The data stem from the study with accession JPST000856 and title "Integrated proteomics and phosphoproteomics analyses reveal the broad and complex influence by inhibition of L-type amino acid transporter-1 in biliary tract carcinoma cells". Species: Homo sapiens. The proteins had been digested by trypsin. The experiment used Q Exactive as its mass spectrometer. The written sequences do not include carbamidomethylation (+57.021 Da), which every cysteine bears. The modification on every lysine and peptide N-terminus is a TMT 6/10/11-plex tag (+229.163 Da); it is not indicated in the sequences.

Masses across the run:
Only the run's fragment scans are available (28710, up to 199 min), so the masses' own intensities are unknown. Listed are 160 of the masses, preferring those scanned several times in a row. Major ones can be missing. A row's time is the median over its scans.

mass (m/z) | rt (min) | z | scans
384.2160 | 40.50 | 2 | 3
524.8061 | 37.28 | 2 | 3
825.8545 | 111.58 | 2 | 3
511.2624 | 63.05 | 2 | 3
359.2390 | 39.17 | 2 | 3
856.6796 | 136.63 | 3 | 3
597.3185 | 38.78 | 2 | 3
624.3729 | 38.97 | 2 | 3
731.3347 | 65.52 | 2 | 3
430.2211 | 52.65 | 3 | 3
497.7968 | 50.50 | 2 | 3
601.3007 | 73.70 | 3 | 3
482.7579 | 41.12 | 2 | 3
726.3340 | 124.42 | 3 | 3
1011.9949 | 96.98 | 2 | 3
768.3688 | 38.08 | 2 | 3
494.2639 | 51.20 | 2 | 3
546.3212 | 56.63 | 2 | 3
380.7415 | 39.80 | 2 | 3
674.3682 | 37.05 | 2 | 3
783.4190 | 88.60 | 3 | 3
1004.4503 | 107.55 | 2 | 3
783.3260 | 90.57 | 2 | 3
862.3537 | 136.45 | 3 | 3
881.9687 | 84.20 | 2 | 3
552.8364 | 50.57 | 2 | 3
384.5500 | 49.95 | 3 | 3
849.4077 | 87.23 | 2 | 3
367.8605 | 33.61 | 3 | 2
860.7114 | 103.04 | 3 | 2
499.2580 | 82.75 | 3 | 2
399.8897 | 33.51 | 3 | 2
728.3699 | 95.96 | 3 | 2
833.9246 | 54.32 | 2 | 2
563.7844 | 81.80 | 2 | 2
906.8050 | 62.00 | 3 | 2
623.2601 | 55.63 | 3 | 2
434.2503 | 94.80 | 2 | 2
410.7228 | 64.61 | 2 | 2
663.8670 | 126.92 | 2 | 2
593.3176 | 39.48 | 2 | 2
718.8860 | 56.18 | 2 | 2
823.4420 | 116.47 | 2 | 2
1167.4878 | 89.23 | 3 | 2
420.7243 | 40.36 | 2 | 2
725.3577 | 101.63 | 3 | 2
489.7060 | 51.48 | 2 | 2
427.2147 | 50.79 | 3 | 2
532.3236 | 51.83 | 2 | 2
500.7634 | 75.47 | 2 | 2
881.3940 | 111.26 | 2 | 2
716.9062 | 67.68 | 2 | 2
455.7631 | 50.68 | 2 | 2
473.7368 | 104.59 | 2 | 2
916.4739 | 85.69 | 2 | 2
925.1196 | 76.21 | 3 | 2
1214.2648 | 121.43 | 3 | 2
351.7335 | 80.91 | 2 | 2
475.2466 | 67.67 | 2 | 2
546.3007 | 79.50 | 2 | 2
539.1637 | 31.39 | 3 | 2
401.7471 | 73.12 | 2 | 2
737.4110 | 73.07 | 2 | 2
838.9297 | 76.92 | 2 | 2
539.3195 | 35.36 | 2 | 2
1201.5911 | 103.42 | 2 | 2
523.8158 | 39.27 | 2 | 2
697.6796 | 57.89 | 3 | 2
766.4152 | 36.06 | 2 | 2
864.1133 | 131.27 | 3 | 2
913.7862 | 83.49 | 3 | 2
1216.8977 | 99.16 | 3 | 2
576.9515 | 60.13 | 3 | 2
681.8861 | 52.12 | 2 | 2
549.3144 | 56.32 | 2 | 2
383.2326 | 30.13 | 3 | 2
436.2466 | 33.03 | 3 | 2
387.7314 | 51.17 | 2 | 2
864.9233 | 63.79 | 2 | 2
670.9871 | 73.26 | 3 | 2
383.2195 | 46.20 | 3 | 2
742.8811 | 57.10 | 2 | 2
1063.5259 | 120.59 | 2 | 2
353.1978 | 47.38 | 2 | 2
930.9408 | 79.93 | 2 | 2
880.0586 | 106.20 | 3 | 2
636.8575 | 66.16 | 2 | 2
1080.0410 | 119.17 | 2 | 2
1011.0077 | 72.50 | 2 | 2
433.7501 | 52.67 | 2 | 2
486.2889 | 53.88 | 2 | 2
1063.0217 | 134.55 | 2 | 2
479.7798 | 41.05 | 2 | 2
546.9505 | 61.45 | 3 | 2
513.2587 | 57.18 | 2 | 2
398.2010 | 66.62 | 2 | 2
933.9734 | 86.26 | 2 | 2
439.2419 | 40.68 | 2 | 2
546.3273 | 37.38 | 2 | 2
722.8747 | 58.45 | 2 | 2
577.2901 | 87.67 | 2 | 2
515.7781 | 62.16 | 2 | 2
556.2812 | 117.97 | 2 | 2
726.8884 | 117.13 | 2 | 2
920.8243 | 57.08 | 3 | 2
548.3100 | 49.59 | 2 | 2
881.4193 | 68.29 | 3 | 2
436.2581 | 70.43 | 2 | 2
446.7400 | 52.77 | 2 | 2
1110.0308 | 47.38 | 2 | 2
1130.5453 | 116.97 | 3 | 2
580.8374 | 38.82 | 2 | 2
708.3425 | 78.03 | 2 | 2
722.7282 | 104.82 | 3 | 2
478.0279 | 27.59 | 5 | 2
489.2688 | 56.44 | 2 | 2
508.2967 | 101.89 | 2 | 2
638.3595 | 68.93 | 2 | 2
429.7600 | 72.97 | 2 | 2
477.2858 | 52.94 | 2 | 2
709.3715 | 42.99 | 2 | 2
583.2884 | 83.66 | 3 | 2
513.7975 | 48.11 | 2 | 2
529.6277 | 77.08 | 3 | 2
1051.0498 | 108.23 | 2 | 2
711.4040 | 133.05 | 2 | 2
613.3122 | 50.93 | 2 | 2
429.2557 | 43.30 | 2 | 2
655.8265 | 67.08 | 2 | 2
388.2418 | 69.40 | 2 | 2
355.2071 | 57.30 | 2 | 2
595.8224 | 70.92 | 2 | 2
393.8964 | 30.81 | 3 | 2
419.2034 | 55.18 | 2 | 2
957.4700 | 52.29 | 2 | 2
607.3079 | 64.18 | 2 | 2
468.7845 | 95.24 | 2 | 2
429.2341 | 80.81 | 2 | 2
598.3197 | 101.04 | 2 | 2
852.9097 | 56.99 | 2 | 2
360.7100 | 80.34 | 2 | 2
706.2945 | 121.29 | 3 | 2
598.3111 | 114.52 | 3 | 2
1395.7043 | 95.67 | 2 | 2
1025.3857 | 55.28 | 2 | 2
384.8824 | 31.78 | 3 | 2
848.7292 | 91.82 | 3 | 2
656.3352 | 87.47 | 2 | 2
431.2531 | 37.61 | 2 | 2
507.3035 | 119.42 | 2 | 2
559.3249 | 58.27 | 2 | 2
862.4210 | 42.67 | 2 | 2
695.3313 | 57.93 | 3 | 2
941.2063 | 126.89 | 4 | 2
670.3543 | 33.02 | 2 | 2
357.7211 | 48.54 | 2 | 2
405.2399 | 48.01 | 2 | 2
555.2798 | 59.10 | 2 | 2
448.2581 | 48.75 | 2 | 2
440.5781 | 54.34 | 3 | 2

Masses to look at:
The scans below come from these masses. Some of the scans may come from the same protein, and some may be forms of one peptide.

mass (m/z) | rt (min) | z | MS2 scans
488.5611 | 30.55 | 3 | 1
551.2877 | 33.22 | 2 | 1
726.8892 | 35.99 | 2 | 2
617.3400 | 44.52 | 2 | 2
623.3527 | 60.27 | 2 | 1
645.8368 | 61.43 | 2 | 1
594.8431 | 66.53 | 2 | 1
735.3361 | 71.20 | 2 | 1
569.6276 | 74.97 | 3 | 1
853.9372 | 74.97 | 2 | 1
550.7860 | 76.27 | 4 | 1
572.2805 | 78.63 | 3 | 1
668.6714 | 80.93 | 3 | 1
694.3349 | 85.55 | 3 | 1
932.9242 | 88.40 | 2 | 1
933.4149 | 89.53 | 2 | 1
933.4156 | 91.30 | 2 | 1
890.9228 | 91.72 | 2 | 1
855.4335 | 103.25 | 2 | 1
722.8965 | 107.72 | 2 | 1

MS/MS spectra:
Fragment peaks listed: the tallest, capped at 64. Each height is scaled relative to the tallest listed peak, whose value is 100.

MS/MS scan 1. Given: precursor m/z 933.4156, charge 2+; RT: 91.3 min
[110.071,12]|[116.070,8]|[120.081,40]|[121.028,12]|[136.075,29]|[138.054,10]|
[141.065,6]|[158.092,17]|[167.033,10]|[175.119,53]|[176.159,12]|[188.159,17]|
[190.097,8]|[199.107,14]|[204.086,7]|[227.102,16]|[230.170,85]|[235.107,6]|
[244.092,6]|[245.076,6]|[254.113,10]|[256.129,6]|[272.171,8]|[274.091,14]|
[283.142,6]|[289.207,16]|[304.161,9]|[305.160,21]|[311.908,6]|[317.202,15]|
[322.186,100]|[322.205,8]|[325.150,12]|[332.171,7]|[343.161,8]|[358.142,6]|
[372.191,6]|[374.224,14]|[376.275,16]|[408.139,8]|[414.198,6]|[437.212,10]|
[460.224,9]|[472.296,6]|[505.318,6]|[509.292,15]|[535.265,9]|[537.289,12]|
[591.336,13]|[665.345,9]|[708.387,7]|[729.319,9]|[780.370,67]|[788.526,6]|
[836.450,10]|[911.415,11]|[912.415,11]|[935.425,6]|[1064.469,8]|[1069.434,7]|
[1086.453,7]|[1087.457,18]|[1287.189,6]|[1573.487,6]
Best match: SGYQDMPEYEN(deam)FR
Est. probability: 99%
Ions assigned: imm F 120.081, imm Y 136.075, y1-17 158.092, y1 175.119, internal PE-28 199.107, internal PE 227.102, cleaved tag 230.170, internal QD 244.092, internal EN(deam) 245.076, a1 289.207, y2-17 305.160, b1 317.202, y2 322.186, internal MPE 358.142, b2 374.224, internal YEN(deam) 408.139, y3 437.212, a3 509.292, b3 537.289, b4 665.345, y5 729.319, b5 780.370, b6 911.415, b6 iso1 912.415, y8-17 1069.434, y8 1086.453

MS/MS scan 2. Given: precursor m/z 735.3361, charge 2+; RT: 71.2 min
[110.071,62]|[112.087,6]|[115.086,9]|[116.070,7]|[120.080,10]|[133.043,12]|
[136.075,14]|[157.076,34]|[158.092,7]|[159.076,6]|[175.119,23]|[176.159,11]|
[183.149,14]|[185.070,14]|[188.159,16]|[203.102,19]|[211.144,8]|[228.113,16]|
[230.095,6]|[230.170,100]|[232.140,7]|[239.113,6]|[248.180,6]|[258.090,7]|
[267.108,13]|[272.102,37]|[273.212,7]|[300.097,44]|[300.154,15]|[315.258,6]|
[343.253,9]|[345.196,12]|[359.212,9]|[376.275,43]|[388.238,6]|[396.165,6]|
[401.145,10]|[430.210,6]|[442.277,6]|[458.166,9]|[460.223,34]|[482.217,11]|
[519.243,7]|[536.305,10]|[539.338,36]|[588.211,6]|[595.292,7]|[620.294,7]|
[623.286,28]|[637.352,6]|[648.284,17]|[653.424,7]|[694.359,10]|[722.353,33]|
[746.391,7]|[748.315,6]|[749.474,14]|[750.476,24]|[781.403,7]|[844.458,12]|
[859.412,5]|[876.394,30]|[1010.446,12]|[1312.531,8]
Best match: DDYVHEFCR
Est. probability: 99%
Ions assigned: imm H 110.071, imm R-17 112.087, imm F 120.080, imm C(cam) 133.043, imm Y 136.075, y1-17 158.092, y1 175.119, cleaved tag 230.170, b1 345.196, b5^2 430.210, b2 460.223, y3 482.217, a3 595.292, b3 623.286, b8^2 648.284, a4 694.359, b4 722.353, y5 748.315, b5 859.412, y7 1010.446

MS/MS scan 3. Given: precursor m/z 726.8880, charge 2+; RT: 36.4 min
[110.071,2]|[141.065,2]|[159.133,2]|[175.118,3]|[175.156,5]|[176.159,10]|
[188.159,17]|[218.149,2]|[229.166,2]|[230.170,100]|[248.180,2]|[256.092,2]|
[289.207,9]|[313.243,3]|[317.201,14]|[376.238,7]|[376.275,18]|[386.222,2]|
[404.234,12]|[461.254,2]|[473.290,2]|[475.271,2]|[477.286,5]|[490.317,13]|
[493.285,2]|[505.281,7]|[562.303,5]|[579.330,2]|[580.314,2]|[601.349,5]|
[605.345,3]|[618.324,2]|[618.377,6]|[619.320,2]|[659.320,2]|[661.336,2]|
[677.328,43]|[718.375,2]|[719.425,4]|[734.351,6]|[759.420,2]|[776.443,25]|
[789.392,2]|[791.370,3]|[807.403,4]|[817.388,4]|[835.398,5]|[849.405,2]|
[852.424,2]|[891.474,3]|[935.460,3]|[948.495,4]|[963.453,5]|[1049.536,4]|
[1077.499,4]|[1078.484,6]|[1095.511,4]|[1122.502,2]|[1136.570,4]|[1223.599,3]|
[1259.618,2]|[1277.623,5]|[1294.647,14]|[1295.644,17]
Best match: SSTGDGTQNK
Est. probability: 99%
Ions assigned: cleaved tag 230.170, a1 289.207, b1 317.201, a2 376.238, y1 376.275, b2-18 386.222, b2 404.234, y2-17 473.290, a3 477.286, y2 490.317, b3 505.281, b4 562.303, y3-17 601.349, y3 618.377, b5-18 659.320, b5 677.328, precursor-17^2 718.375, y4 719.425, b6 734.351, y5-17 759.420, y5 776.443, a7 807.403, b7-18 817.388, b7 835.398, y6 891.474, a8 935.460, y7 948.495, b8 963.453, y8 1049.536, b9 1077.499, y9 1136.570

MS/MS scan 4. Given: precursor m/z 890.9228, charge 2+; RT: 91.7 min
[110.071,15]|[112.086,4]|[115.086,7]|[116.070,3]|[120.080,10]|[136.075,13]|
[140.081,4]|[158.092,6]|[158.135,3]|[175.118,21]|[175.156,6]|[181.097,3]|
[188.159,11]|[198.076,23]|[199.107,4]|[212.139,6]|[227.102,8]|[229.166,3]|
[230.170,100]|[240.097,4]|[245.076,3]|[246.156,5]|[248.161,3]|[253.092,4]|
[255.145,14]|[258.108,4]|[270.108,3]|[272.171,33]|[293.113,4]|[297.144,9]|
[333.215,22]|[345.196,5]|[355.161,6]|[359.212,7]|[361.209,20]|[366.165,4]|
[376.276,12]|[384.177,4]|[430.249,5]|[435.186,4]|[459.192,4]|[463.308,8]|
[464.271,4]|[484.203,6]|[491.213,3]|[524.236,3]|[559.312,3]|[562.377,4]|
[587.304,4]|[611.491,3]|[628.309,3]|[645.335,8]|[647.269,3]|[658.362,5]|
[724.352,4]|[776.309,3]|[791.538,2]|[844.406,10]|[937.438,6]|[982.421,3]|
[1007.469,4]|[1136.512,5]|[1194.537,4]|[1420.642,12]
Best match: MPEQEYEFPEPR
Est. probability: 99%
Ions assigned: imm R-17 112.086, imm F 120.080, imm Y 136.075, y1-17 158.092, y1 175.118, cleaved tag 230.170, y2-17 255.145, y2 272.171, a1 333.215, internal PEQ 355.161, b1 361.209, internal PEQE 484.203, a3 559.312, b3 587.304, y5-17 628.309, y5 645.335, internal PEQEY 647.269, internal PEQEYE 776.309, b5 844.406, y7 937.438, b6 1007.469, b7 1136.512, y9 1194.537, y11 1420.642

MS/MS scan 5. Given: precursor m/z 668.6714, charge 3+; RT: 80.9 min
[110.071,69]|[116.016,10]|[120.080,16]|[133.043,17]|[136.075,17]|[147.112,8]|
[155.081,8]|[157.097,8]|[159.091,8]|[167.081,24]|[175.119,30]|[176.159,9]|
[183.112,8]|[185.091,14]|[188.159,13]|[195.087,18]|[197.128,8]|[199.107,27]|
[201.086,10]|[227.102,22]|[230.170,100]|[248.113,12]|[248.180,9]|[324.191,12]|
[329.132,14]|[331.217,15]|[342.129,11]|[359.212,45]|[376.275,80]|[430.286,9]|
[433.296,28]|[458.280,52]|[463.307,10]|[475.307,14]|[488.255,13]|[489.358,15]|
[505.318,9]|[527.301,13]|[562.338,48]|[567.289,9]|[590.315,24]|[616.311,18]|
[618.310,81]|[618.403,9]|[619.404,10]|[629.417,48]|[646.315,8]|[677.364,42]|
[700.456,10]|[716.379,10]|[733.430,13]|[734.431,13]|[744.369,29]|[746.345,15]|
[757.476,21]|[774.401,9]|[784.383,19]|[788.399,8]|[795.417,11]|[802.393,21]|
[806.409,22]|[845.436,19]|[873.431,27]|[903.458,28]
Best match: EVCPSAIDPEDGEK
Est. probability: 99%
Ions assigned: imm C(cam) 133.043, cleaved tag 230.170, a1 331.217, internal DPE 342.129, b1 359.212, y1 376.275, a2 430.286, b2 458.280, y2 505.318, y3 562.338, a3 590.315, b3 618.310, y4 677.364, a5 774.401, b5-18 784.383, y5-18 788.399, b5 802.393, y5 806.409, a6 845.436, b6 873.431, y6 903.458

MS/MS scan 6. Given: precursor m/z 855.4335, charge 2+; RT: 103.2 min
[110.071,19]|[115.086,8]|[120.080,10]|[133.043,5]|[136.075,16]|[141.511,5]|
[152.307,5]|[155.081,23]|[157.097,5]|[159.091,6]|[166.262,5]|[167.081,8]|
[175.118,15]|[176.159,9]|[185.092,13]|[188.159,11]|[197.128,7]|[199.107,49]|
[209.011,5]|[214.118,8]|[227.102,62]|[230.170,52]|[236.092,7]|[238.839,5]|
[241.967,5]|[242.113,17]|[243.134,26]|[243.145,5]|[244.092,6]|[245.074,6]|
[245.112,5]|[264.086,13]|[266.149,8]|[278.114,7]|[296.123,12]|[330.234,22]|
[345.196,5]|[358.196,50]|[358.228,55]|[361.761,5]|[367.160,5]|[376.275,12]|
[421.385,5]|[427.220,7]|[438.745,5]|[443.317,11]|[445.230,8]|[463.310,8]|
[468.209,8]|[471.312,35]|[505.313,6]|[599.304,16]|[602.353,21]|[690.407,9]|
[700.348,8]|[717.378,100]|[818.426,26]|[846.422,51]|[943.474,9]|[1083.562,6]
Best match: QLMDEPPAPGSPEL
Est. probability: 99%
Ions assigned: internal PG 155.081, internal SP-28 157.097, internal SP-18 167.081, internal SP 185.092, internal EP-28 199.107, internal EP 227.102, cleaved tag 230.170, internal PGS 242.113, y2-18 243.134, internal DE 245.074, internal PPA 266.149, a1 330.234, y3 358.196, b1 358.228, y4-18 427.220, a2 443.317, y4 445.230, internal PGSPE 468.209, b2 471.312, y6 599.304, b3 602.353, b4-17 700.348, b4 717.378, a5 818.426, b5 846.422, b6 943.474

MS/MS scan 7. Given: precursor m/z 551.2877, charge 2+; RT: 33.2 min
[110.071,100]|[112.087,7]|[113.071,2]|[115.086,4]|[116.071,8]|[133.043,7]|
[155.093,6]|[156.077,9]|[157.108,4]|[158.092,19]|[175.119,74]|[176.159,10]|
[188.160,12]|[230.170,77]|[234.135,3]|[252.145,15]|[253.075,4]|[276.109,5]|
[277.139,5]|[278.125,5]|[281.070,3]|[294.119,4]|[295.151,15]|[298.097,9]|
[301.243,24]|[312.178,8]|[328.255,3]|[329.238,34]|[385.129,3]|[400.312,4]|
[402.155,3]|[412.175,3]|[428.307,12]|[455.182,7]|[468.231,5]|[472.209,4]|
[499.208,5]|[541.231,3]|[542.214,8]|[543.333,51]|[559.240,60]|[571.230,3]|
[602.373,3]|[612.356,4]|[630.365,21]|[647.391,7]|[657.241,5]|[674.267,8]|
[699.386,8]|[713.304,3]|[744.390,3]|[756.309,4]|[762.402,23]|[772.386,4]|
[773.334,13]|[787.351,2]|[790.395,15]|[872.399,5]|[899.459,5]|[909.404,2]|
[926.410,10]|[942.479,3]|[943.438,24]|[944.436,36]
Best match: VVN(deam)SCHR
Est. probability: 99%
Ions assigned: imm H 110.071, imm R-17 112.087, imm C(cam) 133.043, y1-18 157.108, y1-17 158.092, y1 175.119, cleaved tag 230.170, y2-17 295.151, internal CH 298.097, a1 301.243, y2 312.178, b1 329.238, internal SCH 385.129, a2 400.312, b2 428.307, y3-17 455.182, y3 472.209, y4-18 541.231, y4-17 542.214, b3 543.333, y4 559.240, a4 602.373, b4-18 612.356, b4 630.365, y5-17 657.241, y5 674.267, y6-17 756.309, a5 762.402, b5-18 772.386, y6 773.334, b5 790.395

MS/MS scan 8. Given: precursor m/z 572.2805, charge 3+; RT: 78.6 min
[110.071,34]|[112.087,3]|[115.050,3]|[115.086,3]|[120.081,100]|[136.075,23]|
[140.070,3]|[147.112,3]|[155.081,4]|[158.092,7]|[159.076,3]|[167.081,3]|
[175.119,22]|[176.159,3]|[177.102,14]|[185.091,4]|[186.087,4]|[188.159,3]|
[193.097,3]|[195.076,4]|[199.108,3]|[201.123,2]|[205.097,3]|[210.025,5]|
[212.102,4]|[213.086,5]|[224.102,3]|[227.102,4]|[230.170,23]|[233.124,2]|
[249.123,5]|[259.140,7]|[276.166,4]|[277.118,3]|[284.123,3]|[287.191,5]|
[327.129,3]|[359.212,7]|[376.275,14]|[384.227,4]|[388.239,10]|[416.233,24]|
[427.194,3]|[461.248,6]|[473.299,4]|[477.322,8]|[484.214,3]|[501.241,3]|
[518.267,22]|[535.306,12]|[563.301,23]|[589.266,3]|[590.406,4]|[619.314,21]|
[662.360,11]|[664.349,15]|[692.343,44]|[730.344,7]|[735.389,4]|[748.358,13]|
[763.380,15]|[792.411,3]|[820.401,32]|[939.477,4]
Best match: GEFEAGFETGGQTR
Est. probability: 99%
Ions assigned: imm R-17 112.087, internal GG 115.050, imm F 120.081, y1-17 158.092, internal TG 159.076, y1 175.119, internal GF-28 177.102, internal GQ 186.087, internal GF 205.097, cleaved tag 230.170, internal EF-28 249.123, y2-17 259.140, y2 276.166, internal EF 277.118, b1 287.191, a2 388.239, b2 416.233, y4 461.248, y5-17 501.241, y5 518.267, a3 535.306, b3 563.301, y6 619.314, a4 664.349, b4 692.343, y7-18 730.344, a5 735.389, y7 748.358, b5 763.380, a6 792.411, b6 820.401

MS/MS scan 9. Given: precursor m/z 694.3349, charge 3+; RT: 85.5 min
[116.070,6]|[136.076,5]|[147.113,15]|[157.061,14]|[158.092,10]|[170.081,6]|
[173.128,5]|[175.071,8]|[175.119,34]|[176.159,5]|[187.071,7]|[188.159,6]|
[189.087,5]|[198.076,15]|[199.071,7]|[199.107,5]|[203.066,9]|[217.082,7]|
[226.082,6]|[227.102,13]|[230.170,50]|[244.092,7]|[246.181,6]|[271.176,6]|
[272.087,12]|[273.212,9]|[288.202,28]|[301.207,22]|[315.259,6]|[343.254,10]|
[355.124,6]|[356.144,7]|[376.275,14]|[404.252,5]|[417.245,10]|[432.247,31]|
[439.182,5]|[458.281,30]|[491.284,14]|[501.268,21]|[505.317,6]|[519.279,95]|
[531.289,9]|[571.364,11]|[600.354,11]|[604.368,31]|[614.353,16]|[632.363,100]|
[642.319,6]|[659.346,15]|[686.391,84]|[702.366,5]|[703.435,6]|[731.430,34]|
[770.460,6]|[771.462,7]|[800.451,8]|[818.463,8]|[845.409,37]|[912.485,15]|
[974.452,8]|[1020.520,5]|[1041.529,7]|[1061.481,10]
Best match: AMSLVSSDSEGEQNELR
Est. probability: 90%
Ions assigned: internal SS-18 157.061, y1-17 158.092, internal SS 175.071, y1 175.119, internal EG 187.071, internal SE-28 189.087, internal SE-18 199.071, internal SD 203.066, internal SE 217.082, internal NE-18 226.082, cleaved tag 230.170, internal NE 244.092, y2-17 271.176, a1 273.212, y2 288.202, b1 301.207, a2 404.252, y3 417.245, b2 432.247, a3 491.284, b3-18 501.268, b3 519.279, y4 531.289, a4 604.368, b4-18 614.353, b4 632.363, y5-17 642.319, y5 659.346, a5 703.435, b5 731.430, b6-18 800.451, b6 818.463, y7 845.409, y8 974.452, b8 1020.520, y9 1061.481

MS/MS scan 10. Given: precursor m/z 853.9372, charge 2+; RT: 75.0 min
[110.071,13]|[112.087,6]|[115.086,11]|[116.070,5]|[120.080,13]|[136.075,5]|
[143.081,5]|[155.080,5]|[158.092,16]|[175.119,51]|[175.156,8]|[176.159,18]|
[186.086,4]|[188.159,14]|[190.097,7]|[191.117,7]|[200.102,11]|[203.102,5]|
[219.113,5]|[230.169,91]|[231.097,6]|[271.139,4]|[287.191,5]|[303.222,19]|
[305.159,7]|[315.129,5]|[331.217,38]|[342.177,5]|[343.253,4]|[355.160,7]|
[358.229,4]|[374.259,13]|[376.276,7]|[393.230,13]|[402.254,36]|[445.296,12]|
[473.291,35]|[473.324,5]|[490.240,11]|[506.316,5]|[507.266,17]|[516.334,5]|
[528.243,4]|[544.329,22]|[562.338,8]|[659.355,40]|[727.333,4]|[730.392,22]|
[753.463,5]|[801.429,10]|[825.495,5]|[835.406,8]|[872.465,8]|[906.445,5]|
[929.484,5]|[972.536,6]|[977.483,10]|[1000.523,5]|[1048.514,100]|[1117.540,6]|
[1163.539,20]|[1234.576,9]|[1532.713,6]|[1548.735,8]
Best match: TAAAN(deam)AAAGAAENAFR
Est. probability: 99%
Ions assigned: imm R-17 112.087, internal AA-28 115.086, imm F 120.080, internal AA 143.081, y1-17 158.092, y1 175.119, internal NA 186.086, internal AF-28 191.117, internal AAG 200.102, internal AF 219.113, cleaved tag 230.169, internal AAAG 271.139, a1 303.222, y2-17 305.159, internal AEN 315.129, b1 331.217, a2 374.259, b2 402.254, a3 445.296, b3 473.291, y4-17 490.240, y4 507.266, a4 516.334, b4 544.329, b5 659.355, b6 730.392, b7 801.429, y8 835.406, b8 872.465, y9 906.445, b9 929.484, y10 977.483, b10 1000.523, y11 1048.514, y12 1163.539, y13 1234.576

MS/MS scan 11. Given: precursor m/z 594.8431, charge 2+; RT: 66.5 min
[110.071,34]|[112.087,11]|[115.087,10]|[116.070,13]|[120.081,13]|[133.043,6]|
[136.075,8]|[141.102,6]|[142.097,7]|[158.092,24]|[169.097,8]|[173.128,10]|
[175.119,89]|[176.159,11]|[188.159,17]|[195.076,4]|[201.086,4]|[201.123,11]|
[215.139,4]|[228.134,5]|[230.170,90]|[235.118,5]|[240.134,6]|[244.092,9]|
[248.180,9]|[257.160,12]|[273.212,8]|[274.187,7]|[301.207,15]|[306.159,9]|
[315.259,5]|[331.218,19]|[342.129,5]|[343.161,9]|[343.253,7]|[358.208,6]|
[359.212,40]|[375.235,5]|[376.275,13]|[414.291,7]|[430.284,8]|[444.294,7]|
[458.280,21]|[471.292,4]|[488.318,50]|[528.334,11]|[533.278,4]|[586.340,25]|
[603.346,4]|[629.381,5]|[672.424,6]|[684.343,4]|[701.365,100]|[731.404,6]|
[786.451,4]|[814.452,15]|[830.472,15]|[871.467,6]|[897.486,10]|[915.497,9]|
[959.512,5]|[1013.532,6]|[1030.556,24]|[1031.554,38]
Best match: EVQDLTVR
Est. probability: 99%
Ions assigned: imm R-17 112.087, y1-17 158.092, internal TV-28 173.128, y1 175.119, internal TV 201.123, internal LT 215.139, internal VQ 228.134, cleaved tag 230.170, internal QD 244.092, y2-17 257.160, y2 274.187, a1 331.218, internal VQD 343.161, y3-17 358.208, b1 359.212, y3 375.235, a2 430.284, b2 458.280, y4-17 471.292, y4 488.318, b3 586.340, y5 603.346, b4-17 684.343, b4 701.365, y6 731.404, a5 786.451, b5 814.452, y7 830.472, b6-18 897.486, b6 915.497

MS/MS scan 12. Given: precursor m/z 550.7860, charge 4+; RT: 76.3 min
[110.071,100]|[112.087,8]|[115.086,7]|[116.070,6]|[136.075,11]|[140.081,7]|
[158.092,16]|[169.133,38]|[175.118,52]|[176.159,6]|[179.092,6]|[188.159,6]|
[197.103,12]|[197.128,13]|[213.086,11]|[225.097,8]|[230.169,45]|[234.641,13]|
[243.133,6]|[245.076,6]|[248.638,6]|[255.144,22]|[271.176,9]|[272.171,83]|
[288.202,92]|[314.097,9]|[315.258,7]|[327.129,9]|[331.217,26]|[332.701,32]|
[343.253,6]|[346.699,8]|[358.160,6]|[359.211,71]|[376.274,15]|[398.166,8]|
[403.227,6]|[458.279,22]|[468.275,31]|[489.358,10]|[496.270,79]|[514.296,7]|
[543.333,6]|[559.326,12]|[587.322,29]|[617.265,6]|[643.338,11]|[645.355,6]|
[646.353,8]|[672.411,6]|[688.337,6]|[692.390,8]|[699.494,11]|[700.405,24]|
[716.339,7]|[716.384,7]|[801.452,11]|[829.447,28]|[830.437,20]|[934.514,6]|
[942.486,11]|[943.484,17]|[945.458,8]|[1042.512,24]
Best match: EHPVIESHPDNALEDLR
Est. probability: 99%
Ions assigned: imm H 110.071, imm R-17 112.087, y1-17 158.092, internal PV-28 169.133, y1 175.118, internal SH-28 197.103, internal PV 197.128, internal PD 213.086, internal SH 225.097, cleaved tag 230.169, internal IE 243.133, internal ED 245.076, b2^2 248.638, y2-17 271.176, y2 288.202, internal PDN 327.129, a1 331.217, b4^2 346.699, internal LED 358.160, b1 359.211, internal PDNA 398.166, y3 403.227, a2 468.275, b2 496.270, y5 645.355, b4 692.390, y6 716.384, y7 830.437, b6 934.514, y8 945.458, y9 1042.512
Likely also present: IDELEPR, charge 2, m/z 550.81; its peaks: y2 272.171, b2 458.279, y4 514.296, b3 587.322, y5 643.338, b4 700.405, b5 829.447

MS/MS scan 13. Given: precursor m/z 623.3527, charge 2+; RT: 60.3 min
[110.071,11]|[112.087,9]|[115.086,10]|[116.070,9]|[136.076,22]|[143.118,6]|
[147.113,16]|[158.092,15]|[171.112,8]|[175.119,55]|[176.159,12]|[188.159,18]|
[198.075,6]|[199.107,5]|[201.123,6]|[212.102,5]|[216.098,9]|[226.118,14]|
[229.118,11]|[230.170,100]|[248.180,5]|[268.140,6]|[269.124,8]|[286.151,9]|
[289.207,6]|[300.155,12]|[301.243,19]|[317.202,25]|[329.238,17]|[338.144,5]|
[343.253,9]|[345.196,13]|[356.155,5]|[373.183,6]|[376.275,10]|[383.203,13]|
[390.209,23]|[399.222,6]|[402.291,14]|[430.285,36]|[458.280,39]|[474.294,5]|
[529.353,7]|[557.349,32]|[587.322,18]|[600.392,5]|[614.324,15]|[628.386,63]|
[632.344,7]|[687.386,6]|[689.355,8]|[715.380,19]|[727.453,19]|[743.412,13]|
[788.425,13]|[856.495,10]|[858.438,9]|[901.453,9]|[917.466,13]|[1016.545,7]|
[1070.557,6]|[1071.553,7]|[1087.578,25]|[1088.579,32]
Best match: VEVAVESQR
Est. probability: 99%
Ions assigned: imm R-17 112.087, y1-17 158.092, y1 175.119, cleaved tag 230.170, y2-17 286.151, internal EVA 300.155, a1 301.243, b1 329.238, y3-17 373.183, y3 390.209, internal EVAV 399.222, a2 430.285, b2 458.280, a3 529.353, b3 557.349, a4 600.392, b4 628.386, y6 689.355, b5 727.453, y7 788.425, b6 856.495, y8 917.466

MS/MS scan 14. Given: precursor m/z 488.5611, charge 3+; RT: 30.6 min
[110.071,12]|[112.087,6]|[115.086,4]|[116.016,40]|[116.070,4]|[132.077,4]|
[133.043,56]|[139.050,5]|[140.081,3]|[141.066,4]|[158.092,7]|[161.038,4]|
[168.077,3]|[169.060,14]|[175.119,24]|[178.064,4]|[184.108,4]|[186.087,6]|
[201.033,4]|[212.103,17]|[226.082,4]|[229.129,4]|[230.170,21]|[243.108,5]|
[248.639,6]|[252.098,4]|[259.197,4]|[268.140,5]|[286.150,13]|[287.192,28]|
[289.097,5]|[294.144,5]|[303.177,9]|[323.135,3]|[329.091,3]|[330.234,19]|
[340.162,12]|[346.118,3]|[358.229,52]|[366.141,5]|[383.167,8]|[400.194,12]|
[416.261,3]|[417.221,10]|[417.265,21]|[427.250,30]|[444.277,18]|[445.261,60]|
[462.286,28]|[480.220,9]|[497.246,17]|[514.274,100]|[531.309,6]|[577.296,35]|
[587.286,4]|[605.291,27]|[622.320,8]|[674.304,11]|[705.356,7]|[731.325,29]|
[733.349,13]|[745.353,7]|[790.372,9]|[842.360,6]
Best match: GASCQGCPNQR
Est. probability: 99%
Ions assigned: imm R-17 112.087, imm C(cam) 133.043, y1-17 158.092, y1 175.119, internal PN-28 184.108, internal QG 186.087, internal PN 212.103, cleaved tag 230.170, internal NQ 243.108, a1 259.197, y2-17 286.150, b1 287.192, internal CQ 289.097, y2 303.177, a2 330.234, internal PNQ 340.162, internal CQG 346.118, b2 358.229, y3-17 400.194, y3 417.221, a3 417.265, b3-18 427.250, b3 445.261, y4-17 497.246, y4 514.274, a4 577.296, b4-18 587.286, b4 605.291, y5 674.304, a5 705.356, y6 731.325, b5 733.349, b6 790.372, y7-17 842.360

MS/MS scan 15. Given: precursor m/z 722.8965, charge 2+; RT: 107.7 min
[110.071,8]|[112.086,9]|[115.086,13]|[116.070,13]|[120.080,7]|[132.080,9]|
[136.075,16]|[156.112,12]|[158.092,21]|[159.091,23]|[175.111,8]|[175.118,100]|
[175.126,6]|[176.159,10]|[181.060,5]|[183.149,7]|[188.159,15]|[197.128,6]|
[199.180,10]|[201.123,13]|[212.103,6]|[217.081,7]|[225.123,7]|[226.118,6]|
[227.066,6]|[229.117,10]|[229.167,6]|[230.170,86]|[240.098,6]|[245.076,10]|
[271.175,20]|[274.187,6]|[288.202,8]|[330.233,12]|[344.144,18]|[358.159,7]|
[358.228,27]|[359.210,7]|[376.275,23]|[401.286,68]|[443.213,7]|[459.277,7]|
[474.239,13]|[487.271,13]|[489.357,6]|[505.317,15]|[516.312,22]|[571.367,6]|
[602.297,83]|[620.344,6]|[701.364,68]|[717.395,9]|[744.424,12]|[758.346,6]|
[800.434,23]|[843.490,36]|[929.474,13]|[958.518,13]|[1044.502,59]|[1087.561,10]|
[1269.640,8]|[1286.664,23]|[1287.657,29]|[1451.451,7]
Best match: QEDVVEDLLR
Est. probability: 99%
Ions assigned: imm R-17 112.086, y1-17 158.092, y1 175.118, internal VE-28 201.123, internal ED-28 217.081, internal ED-18 227.066, internal VE 229.117, cleaved tag 230.170, internal ED 245.076, y2-17 271.175, y2 288.202, a1 330.233, internal EDV 344.144, internal EDL 358.159, b1 358.228, y3 401.286, internal EDVV 443.213, a2 459.277, b2 487.271, y4 516.312, b3 602.297, b4 701.364, y6 744.424, b5 800.434, y7 843.490, b6 929.474, y8 958.518, b7 1044.502, y9 1087.561

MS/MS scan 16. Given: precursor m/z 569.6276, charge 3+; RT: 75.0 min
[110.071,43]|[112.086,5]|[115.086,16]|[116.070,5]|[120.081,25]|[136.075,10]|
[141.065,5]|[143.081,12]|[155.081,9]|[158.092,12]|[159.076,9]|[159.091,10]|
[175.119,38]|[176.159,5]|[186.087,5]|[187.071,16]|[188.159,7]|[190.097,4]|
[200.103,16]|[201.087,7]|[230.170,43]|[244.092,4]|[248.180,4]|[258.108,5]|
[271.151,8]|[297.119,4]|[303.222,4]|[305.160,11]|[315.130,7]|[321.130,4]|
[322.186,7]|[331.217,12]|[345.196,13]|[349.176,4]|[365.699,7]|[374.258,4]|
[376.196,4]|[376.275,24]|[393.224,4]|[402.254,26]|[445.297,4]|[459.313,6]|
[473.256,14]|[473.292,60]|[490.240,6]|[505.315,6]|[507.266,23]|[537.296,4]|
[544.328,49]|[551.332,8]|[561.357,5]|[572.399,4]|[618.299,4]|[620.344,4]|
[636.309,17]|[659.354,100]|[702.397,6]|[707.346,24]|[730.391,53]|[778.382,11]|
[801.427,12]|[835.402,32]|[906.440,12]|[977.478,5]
Same neutral mass as scan 10, at another charge and at about the same time. The peaks in common include scan 10's b5, b6, b7, y1, y4, y8, y9 and y10.
Best match: TAAAN(deam)AAAGAAENAFR
Est. probability: 99%
Ions assigned: imm R-17 112.086, internal AA-28 115.086, imm F 120.081, internal AA 143.081, y1-17 158.092, internal AN(deam)-28 159.076, y1 175.119, internal NA 186.087, internal AN(deam) 187.071, internal AAG 200.103, internal AE 201.087, cleaved tag 230.170, internal EN 244.092, internal AAN(deam) 258.108, internal AEN-18 297.119, a1 303.222, y2-17 305.160, internal AEN 315.130, y2 322.186, b1 331.217, a2 374.258, y3-17 376.196, y3 393.224, b2 402.254, a3 445.297, b3 473.292, y4-17 490.240, y4 507.266, b4 544.328, y5-18 618.299, y5 636.309, b5 659.354, a6 702.397, y6 707.346, b6 730.391, y7 778.382, b7 801.427, y8 835.402, y9 906.440, y10 977.478

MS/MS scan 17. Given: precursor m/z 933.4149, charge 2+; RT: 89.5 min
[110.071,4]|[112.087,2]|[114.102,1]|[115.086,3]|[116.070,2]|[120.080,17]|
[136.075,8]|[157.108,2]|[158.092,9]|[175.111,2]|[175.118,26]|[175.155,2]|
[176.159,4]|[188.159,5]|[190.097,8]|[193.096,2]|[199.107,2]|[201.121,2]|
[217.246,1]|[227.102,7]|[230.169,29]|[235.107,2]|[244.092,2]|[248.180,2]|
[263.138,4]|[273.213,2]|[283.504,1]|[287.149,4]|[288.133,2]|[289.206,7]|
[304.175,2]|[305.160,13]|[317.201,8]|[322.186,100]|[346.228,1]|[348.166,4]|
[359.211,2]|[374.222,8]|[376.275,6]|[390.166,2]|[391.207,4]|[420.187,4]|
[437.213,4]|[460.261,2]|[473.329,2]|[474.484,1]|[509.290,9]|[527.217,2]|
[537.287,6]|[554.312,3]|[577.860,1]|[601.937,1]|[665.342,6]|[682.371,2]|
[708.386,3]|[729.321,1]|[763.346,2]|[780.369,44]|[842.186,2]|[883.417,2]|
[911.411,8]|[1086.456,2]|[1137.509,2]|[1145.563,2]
The same precursor as scan 1, but 2 min earlier. Recurring here: that scan's b4, b5, b6, y1, y2, y3, y5 and y8.
Best match: SGYQDMPEYEN(deam)FR
Est. probability: 99%
Ions assigned: imm R-17 112.087, imm F 120.080, imm Y 136.075, y1-18 157.108, y1-17 158.092, y1 175.118, internal PE-28 199.107, internal PE 227.102, cleaved tag 230.169, internal QD 244.092, a1 289.206, y2-18 304.175, y2-17 305.160, b1 317.201, y2 322.186, a2 346.228, b2 374.222, internal PEY 390.166, y3-17 420.187, y3 437.213, a3 509.290, b3 537.287, b4 665.342, y5 729.321, b5-17 763.346, b5 780.369, a6 883.417, b6 911.411, y8 1086.456, b8 1137.509

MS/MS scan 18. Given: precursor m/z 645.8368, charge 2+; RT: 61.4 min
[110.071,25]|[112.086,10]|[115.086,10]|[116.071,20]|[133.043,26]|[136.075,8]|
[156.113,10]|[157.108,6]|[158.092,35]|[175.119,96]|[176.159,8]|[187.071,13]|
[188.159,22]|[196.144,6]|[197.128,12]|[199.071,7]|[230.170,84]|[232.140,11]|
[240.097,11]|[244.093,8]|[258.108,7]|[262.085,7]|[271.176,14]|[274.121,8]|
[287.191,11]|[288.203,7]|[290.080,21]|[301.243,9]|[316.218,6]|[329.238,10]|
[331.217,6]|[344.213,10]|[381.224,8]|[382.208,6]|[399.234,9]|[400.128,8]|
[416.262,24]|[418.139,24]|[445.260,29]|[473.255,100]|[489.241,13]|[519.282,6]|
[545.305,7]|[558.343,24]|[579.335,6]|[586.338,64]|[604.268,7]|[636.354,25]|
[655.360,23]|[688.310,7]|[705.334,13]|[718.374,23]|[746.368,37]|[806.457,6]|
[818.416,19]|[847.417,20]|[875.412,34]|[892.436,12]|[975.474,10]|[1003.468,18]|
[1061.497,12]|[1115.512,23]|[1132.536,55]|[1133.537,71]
Best match: GGEICEQLR
Est. probability: 99%
Ions assigned: imm R-17 112.086, imm C(cam) 133.043, y1-18 157.108, y1-17 158.092, y1 175.119, internal GE 187.071, cleaved tag 230.170, internal EQ-18 240.097, internal EQ 258.108, internal CE-28 262.085, y2-17 271.176, internal IC 274.121, b1 287.191, y2 288.203, internal CE 290.080, a2 316.218, b2 344.213, y3-17 399.234, internal CEQ-18 400.128, y3 416.262, internal CEQ 418.139, a3 445.260, b3 473.255, y4 545.305, a4 558.343, b4 586.338, y5-17 688.310, y5 705.334, a5 718.374, b5 746.368, y6 818.416, a6 847.417, b6 875.412, a7 975.474, b7 1003.468

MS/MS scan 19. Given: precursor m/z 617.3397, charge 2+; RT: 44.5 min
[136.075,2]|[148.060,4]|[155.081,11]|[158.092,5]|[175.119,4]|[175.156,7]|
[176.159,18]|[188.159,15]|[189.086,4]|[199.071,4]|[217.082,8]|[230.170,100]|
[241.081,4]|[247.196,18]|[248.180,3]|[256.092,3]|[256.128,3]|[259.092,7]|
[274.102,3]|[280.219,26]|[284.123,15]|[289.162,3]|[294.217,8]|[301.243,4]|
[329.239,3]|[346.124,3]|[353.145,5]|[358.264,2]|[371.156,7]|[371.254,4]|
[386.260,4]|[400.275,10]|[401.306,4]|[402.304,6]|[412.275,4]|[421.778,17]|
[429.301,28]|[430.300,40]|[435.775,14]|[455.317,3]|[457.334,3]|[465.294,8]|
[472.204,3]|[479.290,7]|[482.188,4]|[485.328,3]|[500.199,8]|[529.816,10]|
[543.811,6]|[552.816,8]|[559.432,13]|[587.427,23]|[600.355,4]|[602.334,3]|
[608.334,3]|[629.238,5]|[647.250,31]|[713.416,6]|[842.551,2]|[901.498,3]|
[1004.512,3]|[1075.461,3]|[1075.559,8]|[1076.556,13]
Best match: KPGESEE
Est. probability: 40%
Ions assigned: y1 148.060, cleaved tag 230.170, y2-18 259.092, y3-18 346.124, b4^2 435.775, b5^2 479.290, b6^2 543.811, a1 559.432, b1 587.427, precursor-18^2 608.334, y6-18 629.238, y6 647.250

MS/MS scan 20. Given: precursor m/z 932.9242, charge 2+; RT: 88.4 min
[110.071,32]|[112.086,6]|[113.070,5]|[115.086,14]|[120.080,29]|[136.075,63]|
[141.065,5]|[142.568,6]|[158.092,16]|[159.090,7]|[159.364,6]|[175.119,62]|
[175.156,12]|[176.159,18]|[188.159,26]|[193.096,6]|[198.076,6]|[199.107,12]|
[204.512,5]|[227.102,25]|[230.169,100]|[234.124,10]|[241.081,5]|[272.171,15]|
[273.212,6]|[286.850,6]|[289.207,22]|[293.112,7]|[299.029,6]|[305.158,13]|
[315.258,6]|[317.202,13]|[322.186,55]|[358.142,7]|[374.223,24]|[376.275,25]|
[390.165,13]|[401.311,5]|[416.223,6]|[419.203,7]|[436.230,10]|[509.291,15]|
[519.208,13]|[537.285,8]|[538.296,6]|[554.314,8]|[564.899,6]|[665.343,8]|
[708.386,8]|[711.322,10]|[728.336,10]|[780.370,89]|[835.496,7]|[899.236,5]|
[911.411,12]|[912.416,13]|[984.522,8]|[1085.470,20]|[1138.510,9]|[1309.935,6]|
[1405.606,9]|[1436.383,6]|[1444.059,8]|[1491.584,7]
Compared with scan 17, this peptide measures about 0.98 Da lighter. The peaks in common include scan 17's b1, b2, b3, b4, b5, b6, y1 and y2. Shifted by that mass: that scan's y3 to 436.230, y5 to 728.336, y8 to 1085.470.
Best match: SGYQDMPEYENFR
Est. probability: 99%
Ions assigned: imm R-17 112.086, imm F 120.080, imm Y 136.075, y1-17 158.092, y1 175.119, internal PE-28 199.107, internal PE 227.102, cleaved tag 230.169, a1 289.207, internal EY 293.112, y2-17 305.158, b1 317.202, y2 322.186, internal MPE 358.142, b2 374.223, internal PEY 390.165, y3-17 419.203, y3 436.230, a3 509.291, internal PEYE 519.208, b3 537.285, b4 665.343, y5 728.336, b5 780.370, b6 911.411, b6 iso1 912.416, y8 1085.470

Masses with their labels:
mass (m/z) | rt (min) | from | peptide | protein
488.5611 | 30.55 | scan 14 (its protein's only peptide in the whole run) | GASCQGCPNQR | NUBP1 (rests on one peptide)
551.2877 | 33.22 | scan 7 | VVN(deam)SCHR | CCT5
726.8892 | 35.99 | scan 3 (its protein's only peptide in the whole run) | SSTGDGTQNK | RNMT (rests on one peptide)
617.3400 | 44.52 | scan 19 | KPGESEE (only a guess) | CCT5, if the peptide is right
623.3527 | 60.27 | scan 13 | VEVAVESQR | GRPEL2
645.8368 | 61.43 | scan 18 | GGEICEQLR | VARS2
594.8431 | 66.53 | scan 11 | EVQDLTVR | GRPEL2
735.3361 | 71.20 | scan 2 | DDYVHEFCR | NAE1
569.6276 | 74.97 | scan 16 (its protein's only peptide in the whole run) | TAAAN(deam)AAAGAAENAFR | SCAMP3 (rests on one peptide)
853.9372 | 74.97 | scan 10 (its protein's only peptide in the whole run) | TAAAN(deam)AAAGAAENAFR | SCAMP3 (rests on one peptide)
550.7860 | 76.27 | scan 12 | EHPVIESHPDNALEDLR | NAE1
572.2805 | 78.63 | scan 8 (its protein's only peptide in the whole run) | GEFEAGFETGGQTR | HBS1L (rests on one peptide)
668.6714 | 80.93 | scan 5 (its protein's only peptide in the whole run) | EVCPSAIDPEDGEK | ATG5 (rests on one peptide)
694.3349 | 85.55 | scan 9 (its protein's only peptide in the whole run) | AMSLVSSDSEGEQNELR | ITPR1 (rests on one peptide)
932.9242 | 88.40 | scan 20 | SGYQDMPEYENFR | SEC23A
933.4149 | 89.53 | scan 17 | SGYQDMPEYEN(deam)FR | SEC23A
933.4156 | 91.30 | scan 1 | SGYQDMPEYEN(deam)FR | SEC23A
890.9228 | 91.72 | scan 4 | MPEQEYEFPEPR | ANTXR1
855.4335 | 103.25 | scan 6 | QLMDEPPAPGSPEL | VARS2
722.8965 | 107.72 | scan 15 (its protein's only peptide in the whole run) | QEDVVEDLLR | NFKB1 (rests on one peptide)

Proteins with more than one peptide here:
- Scans 2 and 12: 2 peptides of NEDD8-activating enzyme E1 regulatory subunit (NAE1, Q13564). These scans cover residues 168-184 and 476-484 of its 534 residues.
- Scans 6 and 18: 2 peptides of Valine--tRNA ligase, mitochondrial (VARS2, Q5ST30). These scans cover residues 226-234 and 1050-1063 of its 1063 residues.
- Scans 11 and 13: 2 peptides of GrpE protein homolog 2, mitochondrial (GRPEL2, Q8TAA5). These scans cover residues 72-79 and 215-223 of its 225 residues.